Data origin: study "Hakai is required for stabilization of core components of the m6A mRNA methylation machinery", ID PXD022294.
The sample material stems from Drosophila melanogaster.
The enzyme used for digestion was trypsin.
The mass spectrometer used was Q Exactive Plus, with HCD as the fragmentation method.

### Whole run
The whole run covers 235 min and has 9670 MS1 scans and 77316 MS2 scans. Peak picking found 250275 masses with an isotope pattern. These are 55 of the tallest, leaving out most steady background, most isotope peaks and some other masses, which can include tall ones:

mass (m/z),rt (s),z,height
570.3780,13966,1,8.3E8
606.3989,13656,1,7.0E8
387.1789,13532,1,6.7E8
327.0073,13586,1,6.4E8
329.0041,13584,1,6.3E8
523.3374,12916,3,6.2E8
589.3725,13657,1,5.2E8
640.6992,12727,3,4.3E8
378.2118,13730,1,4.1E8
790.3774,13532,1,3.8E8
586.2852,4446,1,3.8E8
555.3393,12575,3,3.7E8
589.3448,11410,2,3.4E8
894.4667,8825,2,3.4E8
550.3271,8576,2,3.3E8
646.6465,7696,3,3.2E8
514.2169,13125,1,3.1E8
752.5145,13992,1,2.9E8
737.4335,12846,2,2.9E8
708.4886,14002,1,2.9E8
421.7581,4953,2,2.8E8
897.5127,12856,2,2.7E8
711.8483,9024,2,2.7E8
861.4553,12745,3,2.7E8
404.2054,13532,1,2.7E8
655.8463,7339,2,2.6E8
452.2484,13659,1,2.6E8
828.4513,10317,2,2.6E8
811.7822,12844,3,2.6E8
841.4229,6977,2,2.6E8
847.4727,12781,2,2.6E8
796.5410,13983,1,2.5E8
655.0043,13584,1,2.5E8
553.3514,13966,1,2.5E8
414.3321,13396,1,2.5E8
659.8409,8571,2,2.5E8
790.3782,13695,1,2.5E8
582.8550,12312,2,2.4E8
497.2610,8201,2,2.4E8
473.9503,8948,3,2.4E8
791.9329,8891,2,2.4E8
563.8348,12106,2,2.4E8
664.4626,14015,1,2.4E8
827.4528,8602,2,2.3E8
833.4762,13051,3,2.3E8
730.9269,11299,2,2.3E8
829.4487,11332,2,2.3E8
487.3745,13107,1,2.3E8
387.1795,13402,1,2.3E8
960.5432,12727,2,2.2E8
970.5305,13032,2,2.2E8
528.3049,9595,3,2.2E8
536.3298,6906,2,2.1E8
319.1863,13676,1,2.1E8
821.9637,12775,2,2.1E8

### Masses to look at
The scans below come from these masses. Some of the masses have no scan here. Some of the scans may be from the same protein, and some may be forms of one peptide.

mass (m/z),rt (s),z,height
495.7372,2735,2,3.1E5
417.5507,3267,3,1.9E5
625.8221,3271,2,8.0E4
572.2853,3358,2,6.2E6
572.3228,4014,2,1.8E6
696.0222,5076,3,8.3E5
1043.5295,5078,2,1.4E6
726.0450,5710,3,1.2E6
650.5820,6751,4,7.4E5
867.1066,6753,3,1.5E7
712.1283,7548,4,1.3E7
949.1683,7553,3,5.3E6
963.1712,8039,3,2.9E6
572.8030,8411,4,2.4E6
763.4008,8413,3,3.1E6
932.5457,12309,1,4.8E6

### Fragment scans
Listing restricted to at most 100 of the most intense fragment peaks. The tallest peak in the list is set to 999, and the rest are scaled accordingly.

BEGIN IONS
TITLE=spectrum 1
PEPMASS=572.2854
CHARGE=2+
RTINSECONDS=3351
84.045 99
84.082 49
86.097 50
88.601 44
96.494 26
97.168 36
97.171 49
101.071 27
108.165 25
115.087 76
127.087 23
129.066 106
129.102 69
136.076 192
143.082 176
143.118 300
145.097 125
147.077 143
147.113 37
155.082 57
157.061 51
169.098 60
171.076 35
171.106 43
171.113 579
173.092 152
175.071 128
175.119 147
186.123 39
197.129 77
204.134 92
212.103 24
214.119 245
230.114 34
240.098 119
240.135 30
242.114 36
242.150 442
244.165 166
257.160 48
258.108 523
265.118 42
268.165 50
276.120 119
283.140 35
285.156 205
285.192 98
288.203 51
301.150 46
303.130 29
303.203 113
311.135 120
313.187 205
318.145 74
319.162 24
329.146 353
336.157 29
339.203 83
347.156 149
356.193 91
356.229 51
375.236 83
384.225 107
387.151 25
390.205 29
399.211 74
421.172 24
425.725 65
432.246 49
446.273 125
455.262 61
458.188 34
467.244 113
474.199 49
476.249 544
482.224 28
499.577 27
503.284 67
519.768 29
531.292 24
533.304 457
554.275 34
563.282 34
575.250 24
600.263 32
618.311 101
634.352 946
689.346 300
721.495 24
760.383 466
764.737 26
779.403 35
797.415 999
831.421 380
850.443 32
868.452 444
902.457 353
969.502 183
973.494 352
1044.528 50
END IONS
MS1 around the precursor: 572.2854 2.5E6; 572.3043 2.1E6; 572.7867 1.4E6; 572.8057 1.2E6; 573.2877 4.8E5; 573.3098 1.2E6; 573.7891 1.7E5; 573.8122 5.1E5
Suggested sequence: SSTAYTSASIR, 99%
Assigned peaks:
86.10 immonium L/I
136.08 immonium Y
145.10 internal-TA-CO
147.08 a2
155.08 internal-TA-H2O
157.06 b2-H2O
173.09 internal-TA
175.07 b2
175.12 y1
258.11 b3-H2O
265.12 internal-YT
276.12 b3
288.20 y2
318.15 internal-TAY-H2O
319.16 a4
329.15 b4-H2O
336.16 internal-TAY
347.16 b4
375.24 y3
390.21 y7-H2O²⁺
399.21 y7²⁺
425.73 y8-H2O²⁺
446.27 y4
476.25 y9-H2O²⁺
519.77 y10-H2O²⁺
533.30 y5
563.28 prec-H2O²⁺
634.35 y6
779.40 y7-H2O
797.42 y7
850.44 y8-H2O
868.45 y8
969.50 y9
Likely co-fragmented peptide: VAAAAAADAEVGK [z=2] - y1 147.11, b2 171.11, y2 204.13, b3 242.15, y3 303.20, b4 313.19, b5 384.23, y4 432.25, b6 455.26, y5 503.28, y6 618.31, y7 689.35, y8 760.38, y9 831.42, y10 902.46, y11 973.49, y12 1044.53

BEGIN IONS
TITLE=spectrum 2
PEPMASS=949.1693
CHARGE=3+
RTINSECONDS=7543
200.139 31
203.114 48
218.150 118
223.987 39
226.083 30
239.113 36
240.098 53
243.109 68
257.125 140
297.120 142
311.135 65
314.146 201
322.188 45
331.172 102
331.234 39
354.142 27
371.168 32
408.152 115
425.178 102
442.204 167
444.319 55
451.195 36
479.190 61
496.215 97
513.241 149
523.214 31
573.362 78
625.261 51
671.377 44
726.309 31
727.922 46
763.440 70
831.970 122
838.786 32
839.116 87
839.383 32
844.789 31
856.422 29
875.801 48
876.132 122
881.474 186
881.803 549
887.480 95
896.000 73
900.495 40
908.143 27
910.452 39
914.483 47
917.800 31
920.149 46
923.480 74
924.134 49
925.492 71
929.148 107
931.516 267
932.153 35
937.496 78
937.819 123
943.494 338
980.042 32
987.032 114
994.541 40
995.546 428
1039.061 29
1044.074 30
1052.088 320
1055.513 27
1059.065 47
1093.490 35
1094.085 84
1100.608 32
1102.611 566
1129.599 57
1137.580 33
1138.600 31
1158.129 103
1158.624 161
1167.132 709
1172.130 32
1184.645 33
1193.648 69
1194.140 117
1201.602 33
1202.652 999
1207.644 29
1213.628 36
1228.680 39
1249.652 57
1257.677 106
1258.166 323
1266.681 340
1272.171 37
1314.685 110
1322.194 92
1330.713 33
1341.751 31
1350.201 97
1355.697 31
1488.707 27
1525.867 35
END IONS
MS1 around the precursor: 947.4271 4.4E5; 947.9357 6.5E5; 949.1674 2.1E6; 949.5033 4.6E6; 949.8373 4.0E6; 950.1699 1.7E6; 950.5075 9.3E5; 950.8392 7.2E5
Suggested sequence: ANQQAETLQAQHALLQQQRDELLAK, 99%
Assigned peaks:
200.14 y2-H2O
218.15 y2
243.11 internal-NQ
257.13 internal-QQ
297.12 b3-NH3
314.15 b3
322.19 internal-HAL
331.23 y3
371.17 internal-NQQ
425.18 b4-NH3
442.20 b4
444.32 y4
496.22 b5-NH3
513.24 b5
573.36 y5
625.26 b6-NH3
671.38 y11²⁺
726.31 b7-NH3
727.92 y12²⁺
763.44 y13²⁺
831.97 y14²⁺
839.38 b8-NH3
844.79 y22³⁺
856.42 b8
887.48 y15-NH3²⁺
896.00 y15²⁺
925.49 y24³⁺
931.52 y16²⁺
943.49 prec-NH3³⁺
987.03 y17-NH3²⁺
995.55 y17²⁺
1052.09 y18²⁺
1055.51 b10
1100.61 y9
1102.61 y19²⁺
1158.13 y20-H2O²⁺
1158.62 y20-NH3²⁺
1167.13 y20²⁺
1193.65 y21-H2O²⁺
1194.14 y21-NH3²⁺
1201.60 b21²⁺
1202.65 y21²⁺
1257.68 y22-H2O²⁺
1258.17 y22-NH3²⁺
1266.68 y22²⁺
1314.69 b23²⁺
1322.19 y23-NH3²⁺
1330.71 y23²⁺
1341.75 y11
1350.20 b24²⁺
1525.87 y13

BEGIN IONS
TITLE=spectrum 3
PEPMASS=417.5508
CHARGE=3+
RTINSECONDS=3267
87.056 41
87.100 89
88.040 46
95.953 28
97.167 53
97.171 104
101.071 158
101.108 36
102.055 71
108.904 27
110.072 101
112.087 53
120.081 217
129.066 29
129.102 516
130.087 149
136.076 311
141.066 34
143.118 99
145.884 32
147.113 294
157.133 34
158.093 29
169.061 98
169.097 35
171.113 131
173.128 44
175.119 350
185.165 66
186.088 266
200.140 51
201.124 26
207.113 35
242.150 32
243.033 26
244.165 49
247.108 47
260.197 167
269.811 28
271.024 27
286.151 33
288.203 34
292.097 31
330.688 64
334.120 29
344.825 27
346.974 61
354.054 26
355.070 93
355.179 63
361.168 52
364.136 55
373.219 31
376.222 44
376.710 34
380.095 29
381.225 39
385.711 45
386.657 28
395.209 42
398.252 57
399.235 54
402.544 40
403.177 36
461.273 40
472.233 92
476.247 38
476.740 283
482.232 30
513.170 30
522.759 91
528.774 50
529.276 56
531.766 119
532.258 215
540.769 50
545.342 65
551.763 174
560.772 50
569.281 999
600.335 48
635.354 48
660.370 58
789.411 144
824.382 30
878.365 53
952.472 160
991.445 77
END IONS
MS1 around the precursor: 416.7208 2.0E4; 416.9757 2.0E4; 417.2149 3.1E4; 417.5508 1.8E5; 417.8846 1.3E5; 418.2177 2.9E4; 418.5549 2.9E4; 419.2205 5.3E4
Suggested sequence: LGQYEDRELK, 99%
Assigned peaks:
88.04 immonium D
101.07 immonium Q
101.11 immonium K
102.06 immonium E
112.09 immonium R-NH3
129.10 y1-H2O
130.09 y1-NH3
136.08 immonium Y
143.12 a2
147.11 y1
158.09 internal-GQ-CO
171.11 b2
186.09 internal-GQ
260.20 y2
286.15 internal-RE
330.69 y5²⁺
381.23 internal-REL-H2O
395.21 y6²⁺
399.24 internal-REL
476.74 y7²⁺
531.77 y8-H2O²⁺
532.26 y8-NH3²⁺
540.77 y8²⁺
545.34 y4
560.77 y9-NH3²⁺
569.28 y9²⁺
660.37 y5
789.41 y6
952.47 y7
991.45 b8

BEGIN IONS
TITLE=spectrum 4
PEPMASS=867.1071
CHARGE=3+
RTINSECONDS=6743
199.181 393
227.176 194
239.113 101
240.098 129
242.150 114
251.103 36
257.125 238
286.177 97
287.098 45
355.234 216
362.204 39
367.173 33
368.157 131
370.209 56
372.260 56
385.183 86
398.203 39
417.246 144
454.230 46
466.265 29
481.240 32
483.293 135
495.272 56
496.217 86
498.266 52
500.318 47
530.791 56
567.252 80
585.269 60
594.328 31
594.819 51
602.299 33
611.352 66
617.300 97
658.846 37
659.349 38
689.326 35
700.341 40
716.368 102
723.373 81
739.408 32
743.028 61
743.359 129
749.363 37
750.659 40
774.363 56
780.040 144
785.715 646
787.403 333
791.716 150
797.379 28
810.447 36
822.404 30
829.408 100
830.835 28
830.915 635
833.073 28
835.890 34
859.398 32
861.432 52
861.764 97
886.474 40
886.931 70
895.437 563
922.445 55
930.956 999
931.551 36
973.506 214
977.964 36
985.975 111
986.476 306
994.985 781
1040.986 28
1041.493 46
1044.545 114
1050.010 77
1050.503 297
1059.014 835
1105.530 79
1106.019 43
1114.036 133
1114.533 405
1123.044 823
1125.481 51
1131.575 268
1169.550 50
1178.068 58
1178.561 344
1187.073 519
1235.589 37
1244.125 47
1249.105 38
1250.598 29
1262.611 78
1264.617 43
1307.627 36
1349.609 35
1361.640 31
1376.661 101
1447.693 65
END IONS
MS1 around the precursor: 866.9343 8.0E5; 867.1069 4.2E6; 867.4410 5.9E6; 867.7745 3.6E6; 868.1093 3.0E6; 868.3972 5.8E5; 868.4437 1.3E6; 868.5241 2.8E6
Suggested sequence: LLQQQQAESQEQQASTLRDLER, 99%
Assigned peaks:
199.18 a2
227.18 b2
242.15 internal-LQ
257.13 internal-QQ
355.23 b3
370.21 internal-LQQ
385.18 internal-QQQ
417.25 y3
466.27 b4-NH3
483.29 b4
495.27 y8²⁺
498.27 internal-LQQQ
530.79 y9²⁺
594.33 b5-NH3
594.82 y10²⁺
611.35 b5
658.85 y11²⁺
659.35 y11²⁺ iso1
723.37 y12²⁺
739.41 b6
787.40 y13²⁺
791.72 y20³⁺
810.45 b7
822.40 y14-NH3²⁺
829.41 y21³⁺
830.92 y14²⁺
861.43 prec-NH3³⁺
861.76 prec-NH3³⁺ iso1
886.93 y15-NH3²⁺
895.44 y15²⁺
930.96 y16²⁺
985.98 y17-H2O²⁺
986.48 y17-NH3²⁺
994.99 y17²⁺
1050.01 y18-H2O²⁺
1050.50 y18-NH3²⁺
1059.01 y18²⁺
1114.04 y19-H2O²⁺
1114.53 y19-NH3²⁺
1123.04 y19²⁺
1178.07 y20-H2O²⁺
1178.56 y20-NH3²⁺
1187.07 y20²⁺

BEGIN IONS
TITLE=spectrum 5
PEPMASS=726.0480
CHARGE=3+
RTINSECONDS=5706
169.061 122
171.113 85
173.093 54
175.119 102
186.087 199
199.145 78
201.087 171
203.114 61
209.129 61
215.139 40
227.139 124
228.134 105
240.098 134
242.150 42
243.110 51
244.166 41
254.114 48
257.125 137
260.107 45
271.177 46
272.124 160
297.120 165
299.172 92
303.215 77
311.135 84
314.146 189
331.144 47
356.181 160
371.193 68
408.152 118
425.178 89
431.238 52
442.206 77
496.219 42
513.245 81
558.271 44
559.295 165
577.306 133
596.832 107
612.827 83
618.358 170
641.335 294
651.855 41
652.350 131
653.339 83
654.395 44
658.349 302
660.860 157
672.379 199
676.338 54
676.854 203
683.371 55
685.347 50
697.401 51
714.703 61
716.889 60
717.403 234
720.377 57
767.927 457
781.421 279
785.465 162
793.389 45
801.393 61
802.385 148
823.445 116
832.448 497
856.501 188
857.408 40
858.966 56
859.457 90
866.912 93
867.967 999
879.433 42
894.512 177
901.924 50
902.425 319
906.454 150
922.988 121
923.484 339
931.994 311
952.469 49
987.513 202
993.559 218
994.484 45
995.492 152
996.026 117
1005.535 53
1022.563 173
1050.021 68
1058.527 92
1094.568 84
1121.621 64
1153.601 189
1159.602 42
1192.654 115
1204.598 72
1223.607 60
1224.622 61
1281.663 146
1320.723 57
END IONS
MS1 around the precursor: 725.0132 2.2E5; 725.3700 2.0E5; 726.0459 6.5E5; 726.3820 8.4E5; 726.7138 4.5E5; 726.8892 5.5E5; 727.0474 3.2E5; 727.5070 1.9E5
Compared with scan 2, this peptide measures about 669.36 Da lighter. Recurring here: that scan's b3, b4 and b5. Shifted by that mass, divided by the ion's charge: scan 2's y9 to 431.24 (y3 here), y11 to 672.38 (y5 here), y13 to 856.50 (y7 here), y16²⁺ to 596.83 (y10²⁺ here), y17²⁺ to 660.86 (y11²⁺ here).
Suggested sequence: ANQQAETLQAQHALLQQQR, 99%
Assigned peaks:
169.06 b2-NH3
173.09 internal-AE-CO
175.12 y1
186.09 b2
201.09 internal-AE
215.14 internal-TL
242.15 internal-LQ
243.11 internal-NQ
257.13 internal-QQ
297.12 b3-NH3
314.15 b3
425.18 b4-NH3
431.24 y3
442.21 b4
496.22 b5-NH3
513.25 b5
559.30 y4
596.83 y10²⁺
652.35 y11-NH3²⁺
660.86 y11²⁺
672.38 y5
717.40 y12²⁺
720.38 prec-NH3³⁺
767.93 y13²⁺
785.47 y6
823.45 y14-H2O²⁺
832.45 y14²⁺
856.50 y7
858.97 y15-H2O²⁺
859.46 y15-NH3²⁺
867.97 y15²⁺
922.99 y16-H2O²⁺
923.48 y16-NH3²⁺
931.99 y16²⁺
987.51 y17-NH3²⁺
993.56 y8
996.03 y17²⁺
1121.62 y9
1192.65 y10
1320.72 y11

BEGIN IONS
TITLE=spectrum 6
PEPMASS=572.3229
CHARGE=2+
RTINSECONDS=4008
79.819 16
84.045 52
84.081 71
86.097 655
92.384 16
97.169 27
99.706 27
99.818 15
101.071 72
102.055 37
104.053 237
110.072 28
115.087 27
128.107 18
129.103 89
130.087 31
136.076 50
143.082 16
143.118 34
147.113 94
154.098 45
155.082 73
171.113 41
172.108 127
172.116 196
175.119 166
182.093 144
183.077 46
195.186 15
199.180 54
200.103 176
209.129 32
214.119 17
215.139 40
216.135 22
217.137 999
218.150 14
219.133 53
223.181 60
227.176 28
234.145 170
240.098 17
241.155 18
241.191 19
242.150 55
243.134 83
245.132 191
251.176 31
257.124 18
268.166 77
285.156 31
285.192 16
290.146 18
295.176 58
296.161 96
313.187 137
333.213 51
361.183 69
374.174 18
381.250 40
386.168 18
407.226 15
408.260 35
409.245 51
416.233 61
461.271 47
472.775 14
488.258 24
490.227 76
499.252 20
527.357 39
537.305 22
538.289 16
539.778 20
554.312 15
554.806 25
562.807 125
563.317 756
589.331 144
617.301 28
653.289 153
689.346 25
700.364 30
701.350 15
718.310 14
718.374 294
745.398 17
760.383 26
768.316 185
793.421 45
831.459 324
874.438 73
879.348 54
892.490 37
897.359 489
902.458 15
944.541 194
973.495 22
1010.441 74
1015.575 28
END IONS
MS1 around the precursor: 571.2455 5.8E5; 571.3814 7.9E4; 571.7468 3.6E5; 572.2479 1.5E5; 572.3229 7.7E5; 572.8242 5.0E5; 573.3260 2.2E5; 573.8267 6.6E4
Suggested sequence: QAILEQQVSK, 99%
Assigned peaks:
84.05 immonium E-H2O
84.08 immonium K-NH3
86.10 immonium L/I
101.07 a1
102.06 immonium E
129.10 y1-H2O
130.09 y1-NH3
147.11 y1
172.11 a2
182.09 b2-H2O
183.08 b2-NH3
199.18 internal-IL-CO
200.10 b2
215.14 internal-LE-CO
216.14 y2-H2O
227.18 internal-IL
234.15 y2
243.13 internal-LE
257.12 internal-QQ
285.19 a3
295.18 b3-H2O
296.16 b3-NH3
313.19 b3
333.21 y3
386.17 internal-EQQ
407.23 y7-H2O²⁺
408.26 b4-H2O
409.25 b4-NH3
416.23 y7²⁺
461.27 y4
472.78 y8²⁺
499.25 internal-LEQQ
537.31 b5-H2O
538.29 b5-NH3
563.32 prec-H2O²⁺
589.33 y5
700.36 y6-H2O
701.35 y6-NH3
718.37 y6
793.42 b7-H2O
831.46 y7
892.49 b8-H2O
944.54 y8
1015.58 y9
Likely co-fragmented peptide: MIEDYEADR [z=2] - y1 175.12, b2 245.13, y2 290.15, y3 361.18, b3 374.17, y4 490.23, y5 653.29, y6 768.32, y7 897.36, y8 1010.44

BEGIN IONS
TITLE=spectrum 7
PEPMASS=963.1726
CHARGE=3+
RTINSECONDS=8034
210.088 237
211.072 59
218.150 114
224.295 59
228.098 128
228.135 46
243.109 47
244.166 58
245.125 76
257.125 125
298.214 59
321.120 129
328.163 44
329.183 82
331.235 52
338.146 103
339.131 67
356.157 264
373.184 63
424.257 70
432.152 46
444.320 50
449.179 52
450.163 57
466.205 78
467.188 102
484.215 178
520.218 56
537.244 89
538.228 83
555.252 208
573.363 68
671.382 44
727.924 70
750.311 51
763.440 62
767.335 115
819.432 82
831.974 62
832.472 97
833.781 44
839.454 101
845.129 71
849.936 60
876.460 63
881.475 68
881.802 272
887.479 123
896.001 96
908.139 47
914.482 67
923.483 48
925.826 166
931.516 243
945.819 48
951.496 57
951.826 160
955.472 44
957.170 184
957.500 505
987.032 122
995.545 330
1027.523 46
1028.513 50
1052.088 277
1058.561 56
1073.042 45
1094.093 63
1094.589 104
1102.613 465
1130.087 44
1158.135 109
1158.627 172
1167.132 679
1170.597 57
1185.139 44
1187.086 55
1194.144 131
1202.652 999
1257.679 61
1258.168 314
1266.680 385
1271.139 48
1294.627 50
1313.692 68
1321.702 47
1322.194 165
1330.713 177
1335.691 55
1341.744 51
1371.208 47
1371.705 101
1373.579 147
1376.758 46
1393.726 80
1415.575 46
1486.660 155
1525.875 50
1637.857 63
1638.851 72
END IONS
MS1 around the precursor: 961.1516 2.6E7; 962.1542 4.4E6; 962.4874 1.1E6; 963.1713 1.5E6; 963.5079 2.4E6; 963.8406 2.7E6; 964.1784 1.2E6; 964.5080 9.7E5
Suggested sequence: no peptide assigned

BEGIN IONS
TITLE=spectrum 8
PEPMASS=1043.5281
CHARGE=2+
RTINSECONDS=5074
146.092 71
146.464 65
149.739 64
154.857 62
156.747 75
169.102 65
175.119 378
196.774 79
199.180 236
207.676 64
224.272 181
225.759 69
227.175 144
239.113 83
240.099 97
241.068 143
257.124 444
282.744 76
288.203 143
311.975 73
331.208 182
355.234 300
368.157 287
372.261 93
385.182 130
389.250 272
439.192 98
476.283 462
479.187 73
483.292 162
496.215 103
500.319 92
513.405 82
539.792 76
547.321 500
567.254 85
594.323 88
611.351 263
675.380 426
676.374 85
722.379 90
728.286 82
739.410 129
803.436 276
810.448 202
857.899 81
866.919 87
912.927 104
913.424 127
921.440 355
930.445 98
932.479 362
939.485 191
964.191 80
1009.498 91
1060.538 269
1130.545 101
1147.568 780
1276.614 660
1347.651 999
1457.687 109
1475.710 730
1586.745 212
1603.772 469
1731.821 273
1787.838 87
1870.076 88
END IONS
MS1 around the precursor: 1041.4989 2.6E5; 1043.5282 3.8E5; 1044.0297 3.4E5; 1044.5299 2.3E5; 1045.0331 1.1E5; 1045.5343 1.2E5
Against scan 4, this peptide measures about 513.26 Da lighter. Shared peaks include that scan's b2, b3, b4, b5, b6 and b7. Shifted by that mass, divided by the ion's charge: scan 4's y20²⁺ to 930.45 (y16²⁺ here).
Suggested sequence: LLQQQQAESQEQQASTLR, 99%
Assigned peaks:
175.12 y1
199.18 a2
227.18 b2
257.12 internal-QQ
288.20 y2
355.23 b3
385.18 internal-QQQ
389.25 y3
476.28 y4
483.29 b4
547.32 y5
594.32 b5-NH3
611.35 b5
675.38 y6
722.38 b6-NH3
739.41 b6
803.44 y7
810.45 b7
857.90 y15-NH3²⁺
921.44 y16-H2O²⁺
930.45 y16²⁺
932.48 y8
939.49 b8
1009.50 b9-NH3
1060.54 y9
1130.55 y10-NH3
1147.57 y10
1276.61 y11
1347.65 y12
1457.69 y13-H2O
1475.71 y13
1586.75 y14-NH3
1603.77 y14
1731.82 y15

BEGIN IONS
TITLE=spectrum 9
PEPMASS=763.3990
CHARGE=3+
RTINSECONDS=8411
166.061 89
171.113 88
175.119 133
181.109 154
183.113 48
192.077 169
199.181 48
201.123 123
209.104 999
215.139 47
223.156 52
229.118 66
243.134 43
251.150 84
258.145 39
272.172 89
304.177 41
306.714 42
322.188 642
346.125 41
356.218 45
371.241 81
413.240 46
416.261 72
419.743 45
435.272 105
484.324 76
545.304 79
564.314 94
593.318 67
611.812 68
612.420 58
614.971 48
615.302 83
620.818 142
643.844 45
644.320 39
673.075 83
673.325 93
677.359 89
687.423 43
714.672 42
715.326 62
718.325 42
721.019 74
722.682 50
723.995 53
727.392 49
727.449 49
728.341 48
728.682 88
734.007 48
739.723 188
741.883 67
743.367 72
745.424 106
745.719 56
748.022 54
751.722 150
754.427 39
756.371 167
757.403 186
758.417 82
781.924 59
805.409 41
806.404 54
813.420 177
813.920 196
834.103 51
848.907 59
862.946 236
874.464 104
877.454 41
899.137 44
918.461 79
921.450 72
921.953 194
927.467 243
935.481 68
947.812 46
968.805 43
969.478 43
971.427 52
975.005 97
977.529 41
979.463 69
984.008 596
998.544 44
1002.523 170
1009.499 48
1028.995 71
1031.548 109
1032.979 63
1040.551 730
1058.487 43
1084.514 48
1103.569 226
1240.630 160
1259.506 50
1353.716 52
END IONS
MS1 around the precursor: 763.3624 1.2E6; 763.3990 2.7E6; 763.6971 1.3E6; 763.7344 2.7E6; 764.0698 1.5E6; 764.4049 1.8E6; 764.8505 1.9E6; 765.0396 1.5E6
Suggested sequence: AHLLEIEELHTQETVELQR, 99%
Assigned peaks:
175.12 y1
181.11 a2
183.11 internal-TV-H2O
201.12 internal-TV
209.10 b2
215.14 internal-LE-CO
223.16 internal-HL-CO
229.12 internal-VE
243.13 internal-LE
251.15 internal-HL
304.18 b3-H2O
322.19 b3
356.22 internal-LLE
416.26 y3
435.27 b4
545.30 y4
564.31 b5
593.32 b10²⁺
611.81 y10-H2O²⁺
620.82 y10²⁺
643.84 b11²⁺
677.36 y11²⁺
739.72 y18³⁺
741.88 y12²⁺
745.42 y6
757.40 prec-H2O³⁺
806.40 y13²⁺
862.95 y14²⁺
874.46 y7
918.46 y15-H2O²⁺
927.47 y15²⁺
935.48 b8
975.01 y16-H2O²⁺
984.01 y16²⁺
1002.52 y8
1031.55 y17-H2O²⁺
1040.55 y17²⁺
1103.57 y9
1240.63 y10
1353.72 y11

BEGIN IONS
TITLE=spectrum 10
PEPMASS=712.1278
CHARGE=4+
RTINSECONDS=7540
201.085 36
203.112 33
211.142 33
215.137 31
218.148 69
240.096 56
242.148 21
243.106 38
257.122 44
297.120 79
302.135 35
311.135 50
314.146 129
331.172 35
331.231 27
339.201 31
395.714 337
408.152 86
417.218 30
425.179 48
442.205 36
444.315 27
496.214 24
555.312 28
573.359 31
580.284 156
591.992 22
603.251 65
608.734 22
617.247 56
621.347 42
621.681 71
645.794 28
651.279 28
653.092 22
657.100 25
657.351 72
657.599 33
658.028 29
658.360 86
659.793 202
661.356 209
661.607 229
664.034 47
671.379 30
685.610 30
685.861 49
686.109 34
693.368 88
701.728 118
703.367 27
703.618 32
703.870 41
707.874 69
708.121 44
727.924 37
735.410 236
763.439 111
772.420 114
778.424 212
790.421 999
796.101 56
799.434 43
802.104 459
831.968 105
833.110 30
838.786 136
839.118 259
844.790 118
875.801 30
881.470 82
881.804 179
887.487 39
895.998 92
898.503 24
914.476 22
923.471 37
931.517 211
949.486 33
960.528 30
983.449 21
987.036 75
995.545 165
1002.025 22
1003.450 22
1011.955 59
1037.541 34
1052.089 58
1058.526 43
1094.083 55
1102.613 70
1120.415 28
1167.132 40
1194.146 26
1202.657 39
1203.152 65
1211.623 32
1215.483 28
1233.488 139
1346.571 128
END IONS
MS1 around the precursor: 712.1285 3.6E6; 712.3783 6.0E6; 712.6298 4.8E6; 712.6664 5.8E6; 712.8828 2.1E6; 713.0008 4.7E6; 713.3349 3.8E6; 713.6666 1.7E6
Same neutral mass as scan 2, at another charge and at about the same time. Shared peaks include that scan's y15²⁺, y16²⁺, y17²⁺, y18²⁺, y19²⁺, y20²⁺, y21²⁺ and y22³⁺.
Suggested sequence: ANQQAETLQAQHALLQQQRDELLAK, 99%
Assigned peaks:
218.15 y2
297.12 b3-NH3
302.14 internal-AET
314.15 b3
331.23 y3
425.18 b4-NH3
442.21 b4
444.32 y4
496.21 b5-NH3
573.36 y5
621.35 y16³⁺
621.68 y16³⁺ iso1
664.03 y17³⁺
671.38 y11²⁺
701.73 y18³⁺
707.87 prec-NH3⁴⁺
708.12 prec-NH3⁴⁺ iso1
727.92 y12²⁺
735.41 y19³⁺
763.44 y13²⁺
778.42 y20³⁺
802.10 y21³⁺
831.97 y14²⁺
844.79 y22³⁺
896.00 y15²⁺
931.52 y16²⁺
987.04 y17-NH3²⁺
995.55 y17²⁺
1052.09 y18²⁺
1102.61 y19²⁺
1167.13 y20²⁺
1194.15 y21-NH3²⁺
1202.66 y21²⁺
1203.15 y21²⁺ iso1

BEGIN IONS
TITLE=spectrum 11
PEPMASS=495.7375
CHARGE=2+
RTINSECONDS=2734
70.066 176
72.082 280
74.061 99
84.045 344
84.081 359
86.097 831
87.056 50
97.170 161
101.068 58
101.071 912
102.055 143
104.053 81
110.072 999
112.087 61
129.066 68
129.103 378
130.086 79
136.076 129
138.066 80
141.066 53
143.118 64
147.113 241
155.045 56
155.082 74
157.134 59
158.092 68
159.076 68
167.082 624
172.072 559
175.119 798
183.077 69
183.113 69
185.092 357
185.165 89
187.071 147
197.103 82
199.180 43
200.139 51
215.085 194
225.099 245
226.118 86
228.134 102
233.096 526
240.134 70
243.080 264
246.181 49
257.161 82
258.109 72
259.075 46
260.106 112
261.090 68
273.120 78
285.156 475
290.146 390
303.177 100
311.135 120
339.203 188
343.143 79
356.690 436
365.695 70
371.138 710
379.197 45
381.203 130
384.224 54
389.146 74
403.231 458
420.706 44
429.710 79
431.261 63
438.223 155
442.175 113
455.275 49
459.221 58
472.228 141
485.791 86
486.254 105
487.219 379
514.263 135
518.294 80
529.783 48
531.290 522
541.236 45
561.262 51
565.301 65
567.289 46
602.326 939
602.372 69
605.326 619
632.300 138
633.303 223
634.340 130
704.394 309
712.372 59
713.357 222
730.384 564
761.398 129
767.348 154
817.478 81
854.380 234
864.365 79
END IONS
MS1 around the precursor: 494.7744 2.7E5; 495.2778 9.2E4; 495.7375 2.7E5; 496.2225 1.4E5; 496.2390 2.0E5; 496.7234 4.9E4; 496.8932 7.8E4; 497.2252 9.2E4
Suggested sequence: EMQAQLDR, 99%
Assigned peaks:
84.05 immonium E-H2O
86.10 immonium L/I
101.07 immonium Q
102.06 a1
104.05 immonium M
112.09 immonium R-NH3
158.09 y1-NH3
175.12 y1
233.10 a2
243.08 b2-H2O
261.09 b2
273.12 y2-NH3
290.15 y2
356.69 y6-H2O²⁺
365.70 y6²⁺
371.14 b3-H2O
389.15 b3
403.23 y3
442.18 b4-H2O
487.22 prec-NH3²⁺
514.26 y4-NH3
531.29 y4
602.33 y5
712.37 y6-H2O
713.36 y6-NH3
730.38 y6
Likely co-fragmented peptide: GNLVSSGQVK [z=2] - y1 147.11, b2 172.07, y2 246.18, b3 285.16, b4 384.22, y4 431.26, y5 518.29, y6 605.33, y7 704.39, y8 817.48

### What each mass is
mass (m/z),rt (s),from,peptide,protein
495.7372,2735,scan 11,EMQAQLDR,Gmap
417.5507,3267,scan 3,LGQYEDRELK,Gmap
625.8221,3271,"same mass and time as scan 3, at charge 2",LGQYEDRELK,Gmap
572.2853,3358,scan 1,SSTAYTSASIR,Gmap
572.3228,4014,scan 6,QAILEQQVSK,Gmap
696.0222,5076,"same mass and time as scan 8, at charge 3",LLQQQQAESQEQQASTLR,Gmap
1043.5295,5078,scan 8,LLQQQQAESQEQQASTLR,Gmap
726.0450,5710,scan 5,ANQQAETLQAQHALLQQQR,Gmap
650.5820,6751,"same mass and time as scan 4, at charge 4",LLQQQQAESQEQQASTLRDLER,Gmap
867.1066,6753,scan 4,LLQQQQAESQEQQASTLRDLER,Gmap
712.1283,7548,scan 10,ANQQAETLQAQHALLQQQRDELLAK,Gmap
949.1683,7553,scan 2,ANQQAETLQAQHALLQQQRDELLAK,Gmap
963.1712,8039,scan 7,no label,-
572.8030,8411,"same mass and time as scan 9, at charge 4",AHLLEIEELHTQETVELQR,Gmap
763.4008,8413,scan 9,AHLLEIEELHTQETVELQR,Gmap
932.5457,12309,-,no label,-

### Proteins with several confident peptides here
- Scans 1, 2, 3, 4, 5, 6, 8, 9, 10 and 11: 9 peptides of Golgi microtubule-associated protein, isoform D (Gmap, A0A4D6K5M0). These scans cover residues 1000-1021, 1024-1042, 1051-1106 and 1139-1146 of its 1401 residues.